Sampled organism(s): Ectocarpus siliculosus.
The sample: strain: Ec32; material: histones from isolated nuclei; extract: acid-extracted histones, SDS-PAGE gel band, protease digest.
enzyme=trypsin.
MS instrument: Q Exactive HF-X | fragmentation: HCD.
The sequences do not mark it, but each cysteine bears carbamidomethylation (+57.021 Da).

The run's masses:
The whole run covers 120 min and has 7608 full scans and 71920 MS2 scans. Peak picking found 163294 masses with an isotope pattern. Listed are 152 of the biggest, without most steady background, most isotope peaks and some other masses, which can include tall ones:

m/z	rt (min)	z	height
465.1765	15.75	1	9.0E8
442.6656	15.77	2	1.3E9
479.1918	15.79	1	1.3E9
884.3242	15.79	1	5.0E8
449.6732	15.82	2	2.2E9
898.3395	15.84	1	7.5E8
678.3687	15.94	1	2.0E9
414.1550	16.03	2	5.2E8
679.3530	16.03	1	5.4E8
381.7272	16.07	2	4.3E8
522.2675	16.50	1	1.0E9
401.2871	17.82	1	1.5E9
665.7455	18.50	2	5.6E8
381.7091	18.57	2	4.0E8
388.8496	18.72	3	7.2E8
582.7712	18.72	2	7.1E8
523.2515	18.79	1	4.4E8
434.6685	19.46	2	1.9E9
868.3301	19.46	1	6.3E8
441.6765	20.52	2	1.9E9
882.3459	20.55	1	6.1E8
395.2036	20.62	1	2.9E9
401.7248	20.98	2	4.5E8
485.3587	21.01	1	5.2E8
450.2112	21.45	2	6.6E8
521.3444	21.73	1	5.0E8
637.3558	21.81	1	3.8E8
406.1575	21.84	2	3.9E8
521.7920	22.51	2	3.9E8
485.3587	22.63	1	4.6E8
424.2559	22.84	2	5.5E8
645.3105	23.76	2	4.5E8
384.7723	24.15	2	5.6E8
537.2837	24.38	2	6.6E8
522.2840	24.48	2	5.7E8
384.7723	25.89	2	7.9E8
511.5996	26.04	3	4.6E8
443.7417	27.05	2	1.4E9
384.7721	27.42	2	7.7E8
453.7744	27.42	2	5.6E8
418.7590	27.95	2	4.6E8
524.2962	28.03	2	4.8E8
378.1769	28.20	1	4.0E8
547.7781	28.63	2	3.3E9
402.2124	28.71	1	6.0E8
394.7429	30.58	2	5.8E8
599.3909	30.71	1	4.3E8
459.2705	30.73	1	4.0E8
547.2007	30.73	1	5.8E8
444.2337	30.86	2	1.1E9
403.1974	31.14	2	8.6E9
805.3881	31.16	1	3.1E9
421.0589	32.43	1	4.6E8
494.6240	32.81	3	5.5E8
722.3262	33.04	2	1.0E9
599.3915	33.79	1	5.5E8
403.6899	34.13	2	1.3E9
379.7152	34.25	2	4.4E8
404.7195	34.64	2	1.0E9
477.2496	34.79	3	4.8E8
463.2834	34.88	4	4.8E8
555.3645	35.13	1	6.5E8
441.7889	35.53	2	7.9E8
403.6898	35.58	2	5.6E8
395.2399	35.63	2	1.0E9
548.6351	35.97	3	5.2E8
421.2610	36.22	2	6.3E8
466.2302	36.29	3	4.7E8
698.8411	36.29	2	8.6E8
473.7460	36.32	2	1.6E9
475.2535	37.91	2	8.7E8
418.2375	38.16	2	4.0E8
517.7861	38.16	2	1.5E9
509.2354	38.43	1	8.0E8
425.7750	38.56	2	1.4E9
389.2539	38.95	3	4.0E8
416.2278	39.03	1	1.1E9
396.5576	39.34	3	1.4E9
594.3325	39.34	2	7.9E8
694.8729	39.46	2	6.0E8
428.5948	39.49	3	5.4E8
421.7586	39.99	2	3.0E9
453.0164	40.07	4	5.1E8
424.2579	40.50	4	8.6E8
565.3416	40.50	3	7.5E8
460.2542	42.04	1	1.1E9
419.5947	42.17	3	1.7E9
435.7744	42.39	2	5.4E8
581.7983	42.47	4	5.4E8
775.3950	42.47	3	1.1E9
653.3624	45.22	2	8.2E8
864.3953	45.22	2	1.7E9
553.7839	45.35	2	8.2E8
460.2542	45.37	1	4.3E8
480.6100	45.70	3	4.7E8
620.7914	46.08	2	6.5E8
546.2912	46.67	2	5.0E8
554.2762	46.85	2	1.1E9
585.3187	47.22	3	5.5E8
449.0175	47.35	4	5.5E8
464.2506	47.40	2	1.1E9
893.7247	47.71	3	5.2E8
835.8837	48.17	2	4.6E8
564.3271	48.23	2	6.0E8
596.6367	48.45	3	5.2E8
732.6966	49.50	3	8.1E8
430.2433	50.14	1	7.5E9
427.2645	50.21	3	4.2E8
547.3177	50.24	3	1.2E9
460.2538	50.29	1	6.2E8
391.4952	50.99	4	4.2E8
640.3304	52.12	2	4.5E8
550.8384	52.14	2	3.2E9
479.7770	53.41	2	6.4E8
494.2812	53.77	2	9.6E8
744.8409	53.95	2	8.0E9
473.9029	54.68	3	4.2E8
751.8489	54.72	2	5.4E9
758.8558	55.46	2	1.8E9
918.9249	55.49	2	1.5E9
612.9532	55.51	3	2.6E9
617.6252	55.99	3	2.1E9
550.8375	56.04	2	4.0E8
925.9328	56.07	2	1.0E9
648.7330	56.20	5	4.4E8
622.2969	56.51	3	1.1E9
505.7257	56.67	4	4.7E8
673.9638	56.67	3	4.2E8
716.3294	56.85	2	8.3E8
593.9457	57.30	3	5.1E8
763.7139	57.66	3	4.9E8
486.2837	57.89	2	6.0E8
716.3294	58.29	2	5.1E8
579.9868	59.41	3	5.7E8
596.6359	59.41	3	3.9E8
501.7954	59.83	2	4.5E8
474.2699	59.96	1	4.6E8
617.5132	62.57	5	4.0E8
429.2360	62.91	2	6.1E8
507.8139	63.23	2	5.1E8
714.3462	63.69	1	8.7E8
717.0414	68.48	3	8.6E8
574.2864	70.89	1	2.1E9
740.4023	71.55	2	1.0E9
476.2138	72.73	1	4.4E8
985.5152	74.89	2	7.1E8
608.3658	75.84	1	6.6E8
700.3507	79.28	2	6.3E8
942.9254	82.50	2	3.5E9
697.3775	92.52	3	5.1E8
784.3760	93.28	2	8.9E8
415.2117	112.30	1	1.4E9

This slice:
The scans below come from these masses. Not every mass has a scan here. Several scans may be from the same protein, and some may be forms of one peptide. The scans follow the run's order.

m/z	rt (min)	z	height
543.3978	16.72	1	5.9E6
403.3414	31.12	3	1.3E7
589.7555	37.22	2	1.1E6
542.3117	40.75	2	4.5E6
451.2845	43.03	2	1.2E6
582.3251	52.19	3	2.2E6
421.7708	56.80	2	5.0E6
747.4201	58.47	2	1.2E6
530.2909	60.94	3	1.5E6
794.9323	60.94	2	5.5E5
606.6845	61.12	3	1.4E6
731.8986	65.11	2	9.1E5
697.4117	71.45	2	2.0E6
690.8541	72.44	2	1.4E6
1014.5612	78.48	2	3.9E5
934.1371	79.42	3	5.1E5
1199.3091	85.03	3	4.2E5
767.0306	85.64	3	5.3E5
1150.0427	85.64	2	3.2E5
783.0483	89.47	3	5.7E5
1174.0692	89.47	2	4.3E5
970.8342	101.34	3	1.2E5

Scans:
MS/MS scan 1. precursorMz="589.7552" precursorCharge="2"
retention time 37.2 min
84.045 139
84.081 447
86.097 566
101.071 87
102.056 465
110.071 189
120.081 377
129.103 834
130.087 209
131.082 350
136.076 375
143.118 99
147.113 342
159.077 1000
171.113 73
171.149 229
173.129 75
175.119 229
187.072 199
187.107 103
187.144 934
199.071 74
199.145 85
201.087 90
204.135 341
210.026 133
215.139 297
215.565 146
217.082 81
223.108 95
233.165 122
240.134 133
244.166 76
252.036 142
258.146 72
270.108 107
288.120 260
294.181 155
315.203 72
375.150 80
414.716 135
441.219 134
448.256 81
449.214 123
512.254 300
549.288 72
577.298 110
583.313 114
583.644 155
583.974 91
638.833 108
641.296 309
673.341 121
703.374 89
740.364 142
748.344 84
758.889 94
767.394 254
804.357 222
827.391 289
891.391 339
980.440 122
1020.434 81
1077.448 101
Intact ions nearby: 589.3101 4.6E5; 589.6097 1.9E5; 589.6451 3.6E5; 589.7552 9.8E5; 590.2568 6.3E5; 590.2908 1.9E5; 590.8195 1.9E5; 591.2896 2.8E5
Fragment assignments:
y1: 147.11
y2: 294.18
y3: 441.22
y4: 512.25
y5: 641.30
y6: 804.36
y7: 891.39
y8: 1020.43
y9: 1077.45
b2: 159.08
b3: 288.12
b4: 375.15
y1-H2O: 129.10
y1-NH3: 130.09
y4-CH4SO: 448.26
y5-CH4SO: 577.30
y6-CH4SO: 740.36
y7-CH4SO: 827.39
b3-H2O: 270.11
a2: 131.08
immonium E-H2O: 84.05
immonium K-NH3: 84.08
immonium E: 102.06
immonium F: 120.08
immonium Y: 136.08
Hits:
* TGESYEAM(ox)FK - 0.99
Source protein: NAD(P)-binding domain-containing protein (Esi_0444_0006, D7G1A3)

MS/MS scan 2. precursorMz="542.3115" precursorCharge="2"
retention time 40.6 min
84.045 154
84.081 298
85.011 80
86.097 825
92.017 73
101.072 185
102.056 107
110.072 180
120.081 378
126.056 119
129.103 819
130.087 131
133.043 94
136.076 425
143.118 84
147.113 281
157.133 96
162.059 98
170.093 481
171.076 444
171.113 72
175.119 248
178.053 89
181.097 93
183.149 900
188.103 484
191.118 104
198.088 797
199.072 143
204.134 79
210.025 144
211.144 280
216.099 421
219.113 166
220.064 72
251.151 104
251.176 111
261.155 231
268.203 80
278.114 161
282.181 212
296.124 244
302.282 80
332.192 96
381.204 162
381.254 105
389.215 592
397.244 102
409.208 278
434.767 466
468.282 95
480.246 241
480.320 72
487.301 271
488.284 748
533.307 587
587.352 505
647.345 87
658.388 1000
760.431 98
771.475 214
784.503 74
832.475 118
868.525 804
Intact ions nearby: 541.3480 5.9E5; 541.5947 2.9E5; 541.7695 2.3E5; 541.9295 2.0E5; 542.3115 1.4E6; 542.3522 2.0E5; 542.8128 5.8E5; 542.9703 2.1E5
Fragment assignments:
y1: 147.11
y2: 204.13
y3: 261.16
y4: 332.19
y5: 389.22
y6: 488.28
y7: 587.35
y8: 658.39
y9: 771.48
y10: 868.53
y10 2+: 434.77
b2: 216.10
y1-H2O: 129.10
y1-NH3: 130.09
b2-H2O: 198.09
b2-NH3: 199.07
b3-NH3: 296.12
b4-NH3: 409.21
b5-NH3: 480.25
a1: 101.07
a2: 188.10
p-H2O 2+: 533.31
int. AV-CO: 143.12
int. AV: 171.11
int. PI-CO: 183.15
int. PI: 211.14
int. PIA: 282.18
int. PIAVV: 480.32
immonium Q-NH3: 84.05
immonium K-NH3: 84.08
immonium L/I: 86.10
Hits:
* QSPIAVVGAGGK - 0.99
Source protein: NAD(P)-binding domain-containing protein (Esi_0444_0006, D7G1A3)

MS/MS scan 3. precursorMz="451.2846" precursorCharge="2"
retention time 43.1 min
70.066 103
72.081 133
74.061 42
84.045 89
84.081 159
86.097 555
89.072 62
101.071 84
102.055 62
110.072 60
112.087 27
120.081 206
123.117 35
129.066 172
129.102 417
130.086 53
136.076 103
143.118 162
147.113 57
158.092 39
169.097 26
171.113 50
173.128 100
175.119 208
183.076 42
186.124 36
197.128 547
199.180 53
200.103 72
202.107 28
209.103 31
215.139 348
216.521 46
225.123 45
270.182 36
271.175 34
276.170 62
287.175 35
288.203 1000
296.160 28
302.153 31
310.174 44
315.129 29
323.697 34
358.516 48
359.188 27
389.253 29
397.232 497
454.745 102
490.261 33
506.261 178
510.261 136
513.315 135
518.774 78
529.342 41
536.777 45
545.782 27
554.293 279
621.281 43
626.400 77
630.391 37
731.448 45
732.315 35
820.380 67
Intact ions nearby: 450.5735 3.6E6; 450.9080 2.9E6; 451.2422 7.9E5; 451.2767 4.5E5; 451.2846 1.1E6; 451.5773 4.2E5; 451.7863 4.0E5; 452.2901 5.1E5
Fragment assignments: none
Hits: none found

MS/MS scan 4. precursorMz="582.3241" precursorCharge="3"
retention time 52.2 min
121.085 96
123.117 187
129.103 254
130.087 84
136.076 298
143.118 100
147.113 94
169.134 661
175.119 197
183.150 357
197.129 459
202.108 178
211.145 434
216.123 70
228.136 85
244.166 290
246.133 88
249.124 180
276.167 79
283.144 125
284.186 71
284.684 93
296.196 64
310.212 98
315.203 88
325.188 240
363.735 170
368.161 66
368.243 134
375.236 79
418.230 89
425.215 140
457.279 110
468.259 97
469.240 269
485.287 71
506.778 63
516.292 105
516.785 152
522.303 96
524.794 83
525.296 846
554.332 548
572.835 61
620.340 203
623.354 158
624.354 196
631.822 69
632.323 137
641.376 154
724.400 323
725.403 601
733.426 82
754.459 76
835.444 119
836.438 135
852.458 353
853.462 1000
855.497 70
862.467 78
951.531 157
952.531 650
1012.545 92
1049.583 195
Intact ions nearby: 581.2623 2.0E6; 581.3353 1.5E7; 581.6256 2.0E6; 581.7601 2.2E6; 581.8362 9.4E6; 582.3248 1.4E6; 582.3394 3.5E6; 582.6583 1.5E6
Fragment assignments:
y1: 147.11
y2: 244.17
y3: 315.20
y5: 457.28
y6: 620.34
y7: 733.43
y8: 862.47
b6: 641.38
b7: 754.46
b9: 1012.55
b9 2+: 506.78
y1-H2O: 129.10
y1-NH3: 130.09
immonium Y: 136.08
Hits:
* RKGEIGLEEIYAAAPK - 0.99
Source protein: NAD(P)-binding domain-containing protein (Esi_0444_0006, D7G1A3)

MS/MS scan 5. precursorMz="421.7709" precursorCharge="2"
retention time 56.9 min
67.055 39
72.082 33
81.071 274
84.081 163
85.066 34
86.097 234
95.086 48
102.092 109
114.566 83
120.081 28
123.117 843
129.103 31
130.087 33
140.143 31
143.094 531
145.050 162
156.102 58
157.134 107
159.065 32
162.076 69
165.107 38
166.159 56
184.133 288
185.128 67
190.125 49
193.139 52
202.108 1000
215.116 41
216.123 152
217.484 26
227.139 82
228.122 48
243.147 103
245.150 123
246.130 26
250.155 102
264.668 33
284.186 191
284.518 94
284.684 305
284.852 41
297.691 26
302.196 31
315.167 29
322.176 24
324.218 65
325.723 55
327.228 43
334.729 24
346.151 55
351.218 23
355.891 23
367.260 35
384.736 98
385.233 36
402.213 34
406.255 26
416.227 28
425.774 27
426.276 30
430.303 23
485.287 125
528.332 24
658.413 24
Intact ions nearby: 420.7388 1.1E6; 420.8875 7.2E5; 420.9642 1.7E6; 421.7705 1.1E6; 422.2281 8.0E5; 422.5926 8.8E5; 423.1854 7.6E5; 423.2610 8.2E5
Fragment assignments:
y4: 430.30
y6: 658.41
b2: 185.13
y1-H2O: 129.10
y1-NH3: 130.09
a2: 157.13
immonium V: 72.08
immonium K-NH3: 84.08
immonium L/I: 86.10
Hits:
* LAVEGLLK - 0.90
Source protein: NAD(P)-binding domain-containing protein (Esi_0444_0006, D7G1A3)

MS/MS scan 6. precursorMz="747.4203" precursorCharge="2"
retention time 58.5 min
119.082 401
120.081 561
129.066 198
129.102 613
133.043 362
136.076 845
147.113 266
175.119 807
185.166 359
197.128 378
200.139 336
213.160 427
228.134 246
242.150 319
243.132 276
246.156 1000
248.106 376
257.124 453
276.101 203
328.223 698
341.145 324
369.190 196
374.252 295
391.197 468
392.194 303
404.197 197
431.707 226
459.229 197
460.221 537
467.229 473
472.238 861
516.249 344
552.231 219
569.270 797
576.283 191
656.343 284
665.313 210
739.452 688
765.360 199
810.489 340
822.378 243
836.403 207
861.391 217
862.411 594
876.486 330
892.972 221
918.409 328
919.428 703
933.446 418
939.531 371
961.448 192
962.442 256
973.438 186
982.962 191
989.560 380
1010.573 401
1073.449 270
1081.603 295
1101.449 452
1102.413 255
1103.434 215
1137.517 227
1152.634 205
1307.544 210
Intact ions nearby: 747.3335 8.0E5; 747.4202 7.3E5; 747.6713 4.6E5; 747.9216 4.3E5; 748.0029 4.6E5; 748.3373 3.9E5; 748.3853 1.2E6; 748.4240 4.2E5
Fragment assignments:
y1: 175.12
y7: 739.45
y8: 810.49
y9: 939.53
y10: 1010.57
y11: 1081.60
y12: 1152.63
b2: 213.16
a2: 185.17
Hits:
* VLEAAAEAPVASPLR - 0.99
Source protein: Uncharacterized protein (Esi_0171_0016, D7FMV0)

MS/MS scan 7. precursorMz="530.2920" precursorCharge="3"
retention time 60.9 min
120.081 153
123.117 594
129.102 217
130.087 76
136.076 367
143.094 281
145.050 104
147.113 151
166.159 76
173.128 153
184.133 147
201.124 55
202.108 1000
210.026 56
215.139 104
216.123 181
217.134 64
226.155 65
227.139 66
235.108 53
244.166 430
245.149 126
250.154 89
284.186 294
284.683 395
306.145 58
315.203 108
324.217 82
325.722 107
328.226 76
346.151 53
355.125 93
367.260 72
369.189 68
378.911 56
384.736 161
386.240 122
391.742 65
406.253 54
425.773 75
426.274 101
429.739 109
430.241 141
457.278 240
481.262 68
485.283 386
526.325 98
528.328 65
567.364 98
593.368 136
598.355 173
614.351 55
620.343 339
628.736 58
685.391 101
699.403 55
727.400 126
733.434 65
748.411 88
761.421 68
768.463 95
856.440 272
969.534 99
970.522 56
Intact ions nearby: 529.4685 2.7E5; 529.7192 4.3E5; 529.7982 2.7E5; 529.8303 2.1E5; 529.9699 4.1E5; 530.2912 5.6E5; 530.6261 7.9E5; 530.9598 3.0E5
Compared with scan 4, this peptide measures about 156.10 Da lighter. Shared peaks include scan 4's y1, y2, y3, y5 and y6. Moved by the same mass: that scan's b7 to 598.36 (b6 here), b9 to 856.44 (b8 here).
Fragment assignments:
y1: 147.11
y2: 244.17
y3: 315.20
y4: 386.24
y5: 457.28
y6: 620.34
b6: 598.36
b7: 727.40
b8: 856.44
b9: 969.53
y1-H2O: 129.10
y1-NH3: 130.09
y2-H2O: 226.16
y2-NH3: 227.14
a7: 699.40
int. YAA: 306.15
immonium Y: 136.08
Hits:
* KGEIGLEEIYAAAPK - 0.99
Source protein: NAD(P)-binding domain-containing protein (Esi_0444_0006, D7G1A3)

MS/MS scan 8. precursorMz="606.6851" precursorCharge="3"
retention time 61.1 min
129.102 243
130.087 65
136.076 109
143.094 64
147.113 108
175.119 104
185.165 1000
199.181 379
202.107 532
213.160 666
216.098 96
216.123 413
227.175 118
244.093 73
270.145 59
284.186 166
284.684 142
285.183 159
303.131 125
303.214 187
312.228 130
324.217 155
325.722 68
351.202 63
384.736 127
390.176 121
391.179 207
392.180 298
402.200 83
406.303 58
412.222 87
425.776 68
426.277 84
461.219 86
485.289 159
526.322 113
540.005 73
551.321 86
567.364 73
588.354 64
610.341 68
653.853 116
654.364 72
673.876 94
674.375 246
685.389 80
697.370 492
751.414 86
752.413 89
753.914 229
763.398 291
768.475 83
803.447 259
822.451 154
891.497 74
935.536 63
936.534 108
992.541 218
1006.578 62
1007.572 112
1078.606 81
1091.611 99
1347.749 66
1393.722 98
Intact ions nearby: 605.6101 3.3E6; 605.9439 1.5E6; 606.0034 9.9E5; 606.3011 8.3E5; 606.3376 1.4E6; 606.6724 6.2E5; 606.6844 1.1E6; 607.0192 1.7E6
Fragment assignments:
y1: 147.11
y3: 351.20
y5: 551.32
y7: 763.40
y8: 891.50
y9: 992.54
y10: 1091.61
y12 2+: 610.34
y13 2+: 653.85
y14: 1393.72
y14 2+: 697.37
y15 2+: 753.91
y16 2+: 803.45
b2: 213.16
b3: 312.23
y1-H2O: 129.10
y1-NH3: 130.09
a2: 185.17
int. SGA: 216.10
int. SSGA: 303.13
Hits:
* LVVISSGAVTKPDSLGFK - 0.99
Source protein: NAD(P)-binding domain-containing protein (Esi_0444_0006, D7G1A3)

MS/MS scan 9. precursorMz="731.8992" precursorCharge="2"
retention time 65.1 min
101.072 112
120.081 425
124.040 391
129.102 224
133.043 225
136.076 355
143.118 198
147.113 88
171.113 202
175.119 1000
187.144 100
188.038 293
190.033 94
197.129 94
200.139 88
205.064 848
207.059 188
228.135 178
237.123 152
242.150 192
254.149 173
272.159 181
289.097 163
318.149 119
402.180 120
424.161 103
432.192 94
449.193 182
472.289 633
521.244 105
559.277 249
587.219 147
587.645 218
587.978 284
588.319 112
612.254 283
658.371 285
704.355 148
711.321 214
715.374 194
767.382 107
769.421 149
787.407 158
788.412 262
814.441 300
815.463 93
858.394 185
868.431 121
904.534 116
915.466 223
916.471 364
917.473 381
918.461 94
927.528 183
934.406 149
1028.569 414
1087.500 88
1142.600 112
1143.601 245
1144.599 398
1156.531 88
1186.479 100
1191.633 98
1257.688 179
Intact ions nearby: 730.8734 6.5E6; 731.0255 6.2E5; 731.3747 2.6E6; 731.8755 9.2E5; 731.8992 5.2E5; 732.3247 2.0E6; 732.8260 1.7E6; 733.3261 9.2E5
Fragment assignments:
y6: 559.28
y7: 715.37
y8: 814.44
y9: 927.53
y10: 1028.57
y11: 1191.63
b2: 171.11
b3: 272.16
b8: 904.53
b3-H2O: 254.15
a2: 143.12
immonium Y: 136.08
Hits:
* GLTYTIVRPGGLTD - 0.99
Source protein: NAD(P)-binding domain-containing protein (Esi_0444_0006, D7G1A3)

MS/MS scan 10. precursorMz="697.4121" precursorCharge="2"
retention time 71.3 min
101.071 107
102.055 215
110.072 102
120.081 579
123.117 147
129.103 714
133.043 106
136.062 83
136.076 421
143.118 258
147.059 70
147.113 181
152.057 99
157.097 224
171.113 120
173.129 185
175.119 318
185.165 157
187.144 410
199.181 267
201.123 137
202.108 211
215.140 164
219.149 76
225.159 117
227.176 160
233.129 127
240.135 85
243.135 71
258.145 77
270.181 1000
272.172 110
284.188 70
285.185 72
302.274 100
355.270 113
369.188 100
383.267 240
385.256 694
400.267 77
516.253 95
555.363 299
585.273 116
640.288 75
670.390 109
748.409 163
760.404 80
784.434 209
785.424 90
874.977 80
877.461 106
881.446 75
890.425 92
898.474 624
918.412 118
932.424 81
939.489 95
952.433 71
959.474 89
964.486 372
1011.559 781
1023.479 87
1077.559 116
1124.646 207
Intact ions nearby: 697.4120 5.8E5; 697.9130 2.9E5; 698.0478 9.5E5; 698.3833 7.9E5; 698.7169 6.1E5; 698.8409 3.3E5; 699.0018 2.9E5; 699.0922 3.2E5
Fragment assignments:
y1: 175.12
y3: 385.26
y5: 555.36
y6: 670.39
y7: 784.43
y8: 898.47
y9: 1011.56
y10: 1124.65
b2: 157.10
b3: 270.18
b4: 383.27
y8-NH3: 881.45
a2: 129.10
a4: 355.27
int. GI-CO: 143.12
int. GI: 171.11
int. LI-CO: 199.18
int. LI: 227.18
Hits:
* GVLILNNDGIPIR - 0.99
Source protein: Dynein light chain roadblock (DLC7a, D7G586)

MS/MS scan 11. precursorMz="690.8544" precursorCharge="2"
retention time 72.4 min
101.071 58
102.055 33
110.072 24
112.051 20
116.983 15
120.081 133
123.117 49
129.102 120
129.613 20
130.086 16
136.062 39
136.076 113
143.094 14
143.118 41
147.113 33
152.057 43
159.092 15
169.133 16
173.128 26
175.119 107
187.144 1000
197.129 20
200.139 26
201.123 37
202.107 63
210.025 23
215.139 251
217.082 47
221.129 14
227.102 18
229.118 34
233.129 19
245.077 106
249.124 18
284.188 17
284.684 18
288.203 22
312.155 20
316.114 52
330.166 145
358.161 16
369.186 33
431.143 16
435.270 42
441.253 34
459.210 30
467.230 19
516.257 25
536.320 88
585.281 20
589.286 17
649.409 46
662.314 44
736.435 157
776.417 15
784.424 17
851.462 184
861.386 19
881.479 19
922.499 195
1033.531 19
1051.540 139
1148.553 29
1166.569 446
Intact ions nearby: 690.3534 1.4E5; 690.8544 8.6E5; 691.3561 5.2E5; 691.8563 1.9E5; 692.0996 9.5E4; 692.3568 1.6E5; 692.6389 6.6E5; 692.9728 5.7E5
Fragment assignments:
y1: 175.12
y2: 288.20
y3: 435.27
y4: 536.32
y5: 649.41
y6: 736.44
y7: 851.46
y8: 922.50
y9: 1051.54
y10: 1166.57
b2: 215.14
b3: 330.17
b4: 459.21
y9-H2O: 1033.53
y10-H2O: 1148.55
b2-H2O: 197.13
b3-H2O: 312.16
a2: 187.14
int. SL-CO: 173.13
int. SL: 201.12
int. DE-CO: 217.08
int. TF-CO: 221.13
int. LD: 229.12
int. DE: 245.08
int. TF: 249.12
int. DEA: 316.11
int. LDE: 358.16
int. DEAD: 431.14
immonium E: 102.06
immonium F: 120.08
Hits:
* TLDEADSLTFLR - 0.99
Source protein: Dynein light chain roadblock (DLC7a, D7G586)

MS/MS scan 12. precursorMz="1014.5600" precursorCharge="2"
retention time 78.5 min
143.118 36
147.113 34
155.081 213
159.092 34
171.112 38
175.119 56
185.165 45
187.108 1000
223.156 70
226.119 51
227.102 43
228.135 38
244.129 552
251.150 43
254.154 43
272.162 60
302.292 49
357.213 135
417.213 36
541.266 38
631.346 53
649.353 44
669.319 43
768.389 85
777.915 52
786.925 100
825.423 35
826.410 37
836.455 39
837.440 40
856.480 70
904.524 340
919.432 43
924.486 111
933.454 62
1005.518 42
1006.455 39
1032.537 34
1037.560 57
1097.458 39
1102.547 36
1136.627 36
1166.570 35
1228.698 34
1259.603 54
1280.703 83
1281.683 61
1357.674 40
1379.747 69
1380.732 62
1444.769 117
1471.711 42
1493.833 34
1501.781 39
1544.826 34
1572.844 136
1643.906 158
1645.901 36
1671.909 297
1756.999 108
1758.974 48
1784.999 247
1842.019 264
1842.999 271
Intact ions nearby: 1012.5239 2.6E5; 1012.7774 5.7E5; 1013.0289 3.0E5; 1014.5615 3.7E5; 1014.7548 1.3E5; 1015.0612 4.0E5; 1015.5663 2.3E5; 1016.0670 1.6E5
Against scan 9, this peptide measures about 565.32 Da heavier. The peaks in common include that scan's b2, b3 and b8. Moved by the same mass: that scan's y7 to 1280.70 (y14 here), y8 to 1379.75 (y15 here).
Fragment assignments:
y2: 187.11
y3: 244.13
y4: 357.21
y14: 1280.70
y15: 1379.75
b2: 171.11
b3: 272.16
b6: 649.35
b8: 904.52
b12: 1228.70
b14: 1444.77
b15: 1501.78
b16: 1572.84
b16 2+: 786.93
b17: 1671.91
b17 2+: 836.46
b18: 1785.00
b19: 1842.02
y3-H2O: 226.12
b3-H2O: 254.15
b4-H2O: 417.21
b6-H2O: 631.35
b16-H2O 2+: 777.92
a2: 143.12
a17: 1643.91
a18: 1757.00
int. PG: 155.08
int. GGL: 228.14
Hits:
* GLTYTIVRPGGLTDGAVIGPA - 0.99
Source protein: NAD(P)-binding domain-containing protein (Esi_0444_0006, D7G1A3)

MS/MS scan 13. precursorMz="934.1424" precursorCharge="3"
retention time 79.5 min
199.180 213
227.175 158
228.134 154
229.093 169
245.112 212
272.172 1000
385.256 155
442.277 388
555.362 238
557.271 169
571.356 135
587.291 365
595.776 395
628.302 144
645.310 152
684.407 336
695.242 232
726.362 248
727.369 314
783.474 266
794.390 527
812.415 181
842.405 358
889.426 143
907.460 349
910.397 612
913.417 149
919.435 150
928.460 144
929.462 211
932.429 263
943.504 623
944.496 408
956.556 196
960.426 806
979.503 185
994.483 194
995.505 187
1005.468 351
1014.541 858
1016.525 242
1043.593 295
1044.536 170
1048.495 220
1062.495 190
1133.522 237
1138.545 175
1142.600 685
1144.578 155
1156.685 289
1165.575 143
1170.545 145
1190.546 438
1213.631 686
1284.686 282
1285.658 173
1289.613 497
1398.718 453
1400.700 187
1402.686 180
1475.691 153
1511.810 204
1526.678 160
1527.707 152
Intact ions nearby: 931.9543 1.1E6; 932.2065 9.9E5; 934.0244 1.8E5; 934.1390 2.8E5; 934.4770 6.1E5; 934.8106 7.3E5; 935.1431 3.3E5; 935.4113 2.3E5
Fragment assignments:
y2: 272.17
y3: 385.26
y4: 442.28
y5: 555.36
y6: 684.41
y7: 783.47
y8: 943.50
y9: 1014.54
y10: 1142.60
y11: 1213.63
y12: 1284.69
y13: 1398.72
y14: 1511.81
b6: 557.27
b7: 628.30
b8: 727.37
b9: 842.41
b10: 1005.47
b11: 1133.52
b12: 1190.55
b12 2+: 595.78
b13: 1289.61
b13 2+: 645.31
b14: 1402.69
b16 2+: 794.39
b19 2+: 929.46
p-NH3 3+: 928.46
p 2+: 1400.70
int. LN: 228.13
int. GGN: 229.09
Hits:
* KGGNAEAVDYQGVLNAAQACVELGIPR - 0.99
Source protein: NAD(P)-binding domain-containing protein (Esi_0444_0006, D7G1A3)

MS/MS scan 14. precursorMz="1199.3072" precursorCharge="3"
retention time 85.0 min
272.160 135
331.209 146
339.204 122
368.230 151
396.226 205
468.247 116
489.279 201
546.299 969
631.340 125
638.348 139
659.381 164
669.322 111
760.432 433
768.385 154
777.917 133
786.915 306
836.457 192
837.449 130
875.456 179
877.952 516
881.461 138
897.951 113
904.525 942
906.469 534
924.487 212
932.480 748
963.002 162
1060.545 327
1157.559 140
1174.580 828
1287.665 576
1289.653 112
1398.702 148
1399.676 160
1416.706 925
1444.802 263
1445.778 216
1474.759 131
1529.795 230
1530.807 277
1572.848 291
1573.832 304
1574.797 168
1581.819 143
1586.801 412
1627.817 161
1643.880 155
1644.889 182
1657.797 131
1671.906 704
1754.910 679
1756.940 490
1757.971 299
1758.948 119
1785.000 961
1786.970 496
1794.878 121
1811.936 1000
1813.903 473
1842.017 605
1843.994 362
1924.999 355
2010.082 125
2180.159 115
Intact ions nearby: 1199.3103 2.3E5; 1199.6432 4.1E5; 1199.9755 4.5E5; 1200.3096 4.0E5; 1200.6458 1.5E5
Compared with scan 12, this peptide measures about 1567.79 Da heavier. Shared peaks include scan 12's b3, b8, b16, b16 2+, b17, b17 2+, b18 and b19. Shifted by that mass: that scan's y2 to 1754.91 (y18 here), y3 to 1811.94 (y19 here), y4 to 1925.00 (y20 here).
Fragment assignments:
y3: 331.21
y5: 489.28
y6: 546.30
y7: 659.38
y8: 760.43
y9: 875.46
y10: 932.48
y11: 1060.55
y12: 1174.58
y13: 1287.67
y14: 1416.71
y15: 1529.80
y16: 1586.80
y18: 1754.91
y18 2+: 877.95
y19: 1811.94
y19 2+: 906.47
y20: 1925.00
y20 2+: 963.00
y32 2+: 1530.81
b3: 272.16
b8: 904.53
b14: 1444.80
b16: 1572.85
b16 2+: 786.92
b17: 1671.91
b17 2+: 836.46
b18: 1785.00
b19: 1842.02
b21: 2010.08
y12-NH3: 1157.56
y14-H2O: 1398.70
y14-NH3: 1399.68
y19-NH3: 1794.88
y19-NH3 2+: 897.95
y28-NH3 2+: 1289.65
b6-H2O: 631.34
b16-H2O 2+: 777.92
b33-H2O 2+: 1573.83
int. IGPA: 339.20
int. PAGIE: 468.25
Hits:
* GLTYTIVRPGGLTDGAVIGPAGIELNQGDTIGGTVGR - 0.99
Source protein: NAD(P)-binding domain-containing protein (Esi_0444_0006, D7G1A3)

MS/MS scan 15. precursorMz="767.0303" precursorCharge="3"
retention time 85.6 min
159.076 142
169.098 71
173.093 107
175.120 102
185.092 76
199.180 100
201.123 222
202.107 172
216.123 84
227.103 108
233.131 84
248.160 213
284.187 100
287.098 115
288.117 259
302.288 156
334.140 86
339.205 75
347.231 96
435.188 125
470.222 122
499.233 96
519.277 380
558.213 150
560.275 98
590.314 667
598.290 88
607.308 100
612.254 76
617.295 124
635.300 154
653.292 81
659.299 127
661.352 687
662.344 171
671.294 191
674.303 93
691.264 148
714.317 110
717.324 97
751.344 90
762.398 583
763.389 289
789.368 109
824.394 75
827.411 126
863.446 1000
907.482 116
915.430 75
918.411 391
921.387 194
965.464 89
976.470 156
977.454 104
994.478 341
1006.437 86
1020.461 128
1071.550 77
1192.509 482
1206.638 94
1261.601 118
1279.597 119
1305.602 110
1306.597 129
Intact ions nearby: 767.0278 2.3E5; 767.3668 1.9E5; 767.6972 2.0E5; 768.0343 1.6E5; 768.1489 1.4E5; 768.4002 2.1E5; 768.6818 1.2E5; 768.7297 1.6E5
Fragment assignments:
y2: 248.16
y3: 347.23
y5: 519.28
y6: 590.31
y7: 661.35
y8: 762.40
y9: 863.45
y10: 994.48
b2: 159.08
b3: 288.12
b4: 435.19
b6: 635.30
b10: 921.39
b11: 1020.46
b13: 1192.51
b14: 1305.60
y10-H2O: 976.47
y10-NH3: 977.45
y13-H2O: 1261.60
b6-H2O: 617.30
b7-H2O: 674.30
a6: 607.31
int. TA: 173.09
int. SL: 201.12
int. GGGD: 287.10
int. GEF: 334.14
b14 iso1: 1306.60
Hits:
* TGEFSLGGGDVGDLMTTAAGDVTK - 0.99
Source protein: NAD(P)-binding domain-containing protein (Esi_0444_0006, D7G1A3)

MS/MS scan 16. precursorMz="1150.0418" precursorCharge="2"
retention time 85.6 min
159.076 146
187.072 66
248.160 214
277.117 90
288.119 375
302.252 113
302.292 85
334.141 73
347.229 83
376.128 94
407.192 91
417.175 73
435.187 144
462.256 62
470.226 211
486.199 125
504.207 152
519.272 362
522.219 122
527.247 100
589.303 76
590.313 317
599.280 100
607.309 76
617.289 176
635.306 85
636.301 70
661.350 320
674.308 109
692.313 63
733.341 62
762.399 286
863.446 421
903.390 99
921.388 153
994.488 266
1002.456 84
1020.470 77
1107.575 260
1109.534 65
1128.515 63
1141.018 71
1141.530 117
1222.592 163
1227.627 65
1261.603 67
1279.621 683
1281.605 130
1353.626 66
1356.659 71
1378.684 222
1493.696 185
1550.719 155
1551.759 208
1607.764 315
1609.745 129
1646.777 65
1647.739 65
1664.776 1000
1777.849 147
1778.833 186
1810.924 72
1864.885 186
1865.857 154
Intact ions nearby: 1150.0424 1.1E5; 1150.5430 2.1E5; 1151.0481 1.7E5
Same neutral mass as scan 15, in a different charge state and at about the same time. Shared peaks include that scan's y2, y3, y5, y6, y7, y8, y9 and y10.
Fragment assignments:
y2: 248.16
y3: 347.23
y4: 462.26
y5: 519.27
y6: 590.31
y7: 661.35
y8: 762.40
y9: 863.45
y10: 994.49
y11: 1107.58
y12: 1222.59
y13: 1279.62
y14: 1378.68
y15: 1493.70
y16: 1550.72
y17: 1607.76
y18: 1664.78
y19: 1777.85
y20: 1864.89
b2: 159.08
b3: 288.12
b4: 435.19
b5: 522.22
b6: 635.31
b7: 692.31
b10: 921.39
b11: 1020.47
y13-H2O: 1261.60
y18-H2O: 1646.78
y18-NH3: 1647.74
b4-H2O: 417.18
b5-H2O: 504.21
b6-H2O: 617.29
b7-H2O: 674.31
b10-H2O: 903.39
b11-H2O: 1002.46
a4: 407.19
a6: 607.31
p-H2O 2+: 1141.02
p-NH3 2+: 1141.53
int. GE: 187.07
int. EF: 277.12
int. GEF: 334.14
Hits:
* TGEFSLGGGDVGDLMTTAAGDVTK - 0.99
Source protein: NAD(P)-binding domain-containing protein (Esi_0444_0006, D7G1A3)

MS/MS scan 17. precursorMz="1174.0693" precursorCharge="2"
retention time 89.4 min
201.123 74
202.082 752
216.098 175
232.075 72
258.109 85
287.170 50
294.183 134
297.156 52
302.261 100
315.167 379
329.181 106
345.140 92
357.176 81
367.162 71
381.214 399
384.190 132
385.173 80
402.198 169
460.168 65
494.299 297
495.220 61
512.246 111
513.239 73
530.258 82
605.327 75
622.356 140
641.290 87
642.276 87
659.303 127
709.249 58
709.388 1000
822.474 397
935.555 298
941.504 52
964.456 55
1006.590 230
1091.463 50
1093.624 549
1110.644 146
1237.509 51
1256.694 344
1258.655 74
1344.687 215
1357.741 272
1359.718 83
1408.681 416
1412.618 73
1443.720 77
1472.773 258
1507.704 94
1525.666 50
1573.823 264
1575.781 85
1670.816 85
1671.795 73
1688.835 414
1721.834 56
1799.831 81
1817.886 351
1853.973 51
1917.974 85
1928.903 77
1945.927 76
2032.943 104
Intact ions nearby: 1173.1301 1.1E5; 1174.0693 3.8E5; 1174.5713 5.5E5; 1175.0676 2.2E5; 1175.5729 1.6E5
Fragment assignments:
y2: 294.18
y3: 381.21
y4: 494.30
y5: 622.36
y6: 709.39
y7: 822.47
y8: 935.56
y9: 1006.59
y10: 1093.62
y11: 1256.69
y12: 1357.74
y13: 1472.77
y14: 1573.82
y15: 1688.84
y16: 1817.89
y17: 1945.93
b2: 202.08
b3: 315.17
b4: 402.20
b5: 530.26
b6: 659.30
b10: 1091.46
b14: 1525.67
y5-NH3: 605.33
y15-H2O: 1670.82
y15-NH3: 1671.80
y17-NH3: 1928.90
y17-H2O 2+: 964.46
b3-H2O: 297.16
b4-H2O: 384.19
b4-NH3: 385.17
b5-H2O: 512.25
b5-NH3: 513.24
b6-H2O: 641.29
b6-NH3: 642.28
a3: 287.17
int. LS: 201.12
int. SQ: 216.10
int. QE: 258.11
int. LSQ: 329.18
int. SQE: 345.14
int. SQED: 460.17
Hits:
* SNLSQEDTDTYSALISQLSFK - 0.99
Source protein: Dynein light chain roadblock (DLC7a, D7G586)

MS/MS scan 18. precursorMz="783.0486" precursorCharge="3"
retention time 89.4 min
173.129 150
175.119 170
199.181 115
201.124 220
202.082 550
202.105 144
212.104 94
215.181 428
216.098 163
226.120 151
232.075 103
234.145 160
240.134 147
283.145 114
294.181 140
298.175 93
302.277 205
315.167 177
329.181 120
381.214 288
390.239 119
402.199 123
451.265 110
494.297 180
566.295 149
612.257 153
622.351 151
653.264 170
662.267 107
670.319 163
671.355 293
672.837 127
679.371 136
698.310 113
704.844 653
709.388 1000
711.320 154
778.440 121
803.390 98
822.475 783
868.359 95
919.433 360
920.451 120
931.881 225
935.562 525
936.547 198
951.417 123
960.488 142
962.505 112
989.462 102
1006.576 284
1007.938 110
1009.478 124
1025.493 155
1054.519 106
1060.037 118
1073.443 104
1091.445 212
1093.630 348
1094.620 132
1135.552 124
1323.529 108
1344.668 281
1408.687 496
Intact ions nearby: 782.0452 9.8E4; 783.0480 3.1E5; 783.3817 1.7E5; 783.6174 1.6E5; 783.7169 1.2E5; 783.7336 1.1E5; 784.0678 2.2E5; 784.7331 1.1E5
Same neutral mass as scan 17, in a different charge state and at about the same time. Recurring here: scan 17's y2, y3, y4, y5, y6, y7, y8 and y10.
Fragment assignments:
y2: 294.18
y3: 381.21
y4: 494.30
y5: 622.35
y6: 709.39
y7: 822.48
y8: 935.56
y10: 1093.63
y12 2+: 679.37
b2: 202.08
b3: 315.17
b4: 402.20
b10: 1091.45
b10-H2O: 1073.44
b12-H2O: 1323.53
int. LSQ: 329.18
Hits:
* SNLSQEDTDTYSALISQLSFK - 0.99
Source protein: Dynein light chain roadblock (DLC7a, D7G586)

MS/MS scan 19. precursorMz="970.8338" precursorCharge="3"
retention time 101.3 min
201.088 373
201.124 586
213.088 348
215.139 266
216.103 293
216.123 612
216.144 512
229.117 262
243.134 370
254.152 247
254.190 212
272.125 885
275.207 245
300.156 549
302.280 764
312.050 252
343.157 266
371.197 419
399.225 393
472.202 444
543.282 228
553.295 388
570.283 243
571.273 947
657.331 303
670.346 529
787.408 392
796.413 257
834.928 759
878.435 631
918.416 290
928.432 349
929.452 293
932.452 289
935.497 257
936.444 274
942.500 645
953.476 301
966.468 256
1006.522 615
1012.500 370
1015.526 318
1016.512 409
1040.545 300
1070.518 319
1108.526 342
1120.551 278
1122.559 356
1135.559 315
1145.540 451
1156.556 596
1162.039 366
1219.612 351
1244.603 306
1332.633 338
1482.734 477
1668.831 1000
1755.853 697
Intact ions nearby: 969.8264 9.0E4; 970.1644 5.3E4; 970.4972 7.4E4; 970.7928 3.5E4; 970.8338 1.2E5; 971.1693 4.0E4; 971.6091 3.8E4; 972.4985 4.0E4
Fragment assignments:
y2: 275.21
y4: 553.30
y7: 942.50
y14: 1668.83
y14 2+: 834.93
y15: 1755.85
y15 2+: 878.44
b3: 272.13
b4: 343.16
b5: 472.20
b6: 571.27
b7: 670.35
b11: 1040.55
y12-H2O: 1482.73
int. VAE: 300.16
int. VAEV: 399.23
Hits:
* GDVAEVVVEAALSPATENTIFEIYDKK picked at isotope +2 - 0.90
Source protein: NAD(P)-binding domain-containing protein (Esi_0444_0006, D7G1A3)

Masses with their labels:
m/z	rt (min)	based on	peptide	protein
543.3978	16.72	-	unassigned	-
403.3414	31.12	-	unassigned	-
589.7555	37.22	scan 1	TGESYEAM(ox)FK	NAD(P)-binding domain-containing protein (D7G1A3)
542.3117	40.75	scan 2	QSPIAVVGAGGK	NAD(P)-binding domain-containing protein (D7G1A3)
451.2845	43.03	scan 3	unassigned	-
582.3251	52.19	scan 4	RKGEIGLEEIYAAAPK	NAD(P)-binding domain-containing protein (D7G1A3)
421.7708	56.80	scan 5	LAVEGLLK	NAD(P)-binding domain-containing protein (D7G1A3)
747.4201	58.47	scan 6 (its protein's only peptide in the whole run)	VLEAAAEAPVASPLR	Uncharacterized protein (D7FMV0) (rests on one peptide)
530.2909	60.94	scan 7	KGEIGLEEIYAAAPK	NAD(P)-binding domain-containing protein (D7G1A3)
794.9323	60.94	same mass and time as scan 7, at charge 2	KGEIGLEEIYAAAPK	NAD(P)-binding domain-containing protein (D7G1A3)
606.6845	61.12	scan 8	LVVISSGAVTKPDSLGFK	NAD(P)-binding domain-containing protein (D7G1A3)
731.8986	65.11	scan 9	GLTYTIVRPGGLTD	NAD(P)-binding domain-containing protein (D7G1A3)
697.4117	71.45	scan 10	GVLILNNDGIPIR	DLC7a
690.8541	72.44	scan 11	TLDEADSLTFLR	DLC7a
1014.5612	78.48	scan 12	GLTYTIVRPGGLTDGAVIGPA	NAD(P)-binding domain-containing protein (D7G1A3)
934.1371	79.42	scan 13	KGGNAEAVDYQGVLNAAQACVELGIPR	NAD(P)-binding domain-containing protein (D7G1A3)
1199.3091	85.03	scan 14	GLTYTIVRPGGLTDGAVIGPAGIELNQGDTIGGTVGR	NAD(P)-binding domain-containing protein (D7G1A3)
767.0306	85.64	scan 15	TGEFSLGGGDVGDLMTTAAGDVTK	NAD(P)-binding domain-containing protein (D7G1A3)
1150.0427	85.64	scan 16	TGEFSLGGGDVGDLMTTAAGDVTK	NAD(P)-binding domain-containing protein (D7G1A3)
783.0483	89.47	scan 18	SNLSQEDTDTYSALISQLSFK	DLC7a
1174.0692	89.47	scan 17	SNLSQEDTDTYSALISQLSFK	DLC7a
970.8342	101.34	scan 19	GDVAEVVVEAALSPATENTIFEIYDKK picked at isotope +2	NAD(P)-binding domain-containing protein (D7G1A3)

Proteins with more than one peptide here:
- Scans 1, 2, 4, 5, 7, 8, 9, 12, 13, 14, 15, 16 and 19: 12 peptides of NAD(P)-binding domain-containing protein (Esi_0444_0006, D7G1A3). These scans cover residues 61-72, 76-83, 94-117, 140-184, 197-276 and 294-303 of its 311 residues.
- Scans 10, 11, 17 and 18: 3 peptides of Dynein light chain roadblock (DLC7a, D7G586). These scans cover residues 20-53 and 60-71 of its 98 residues.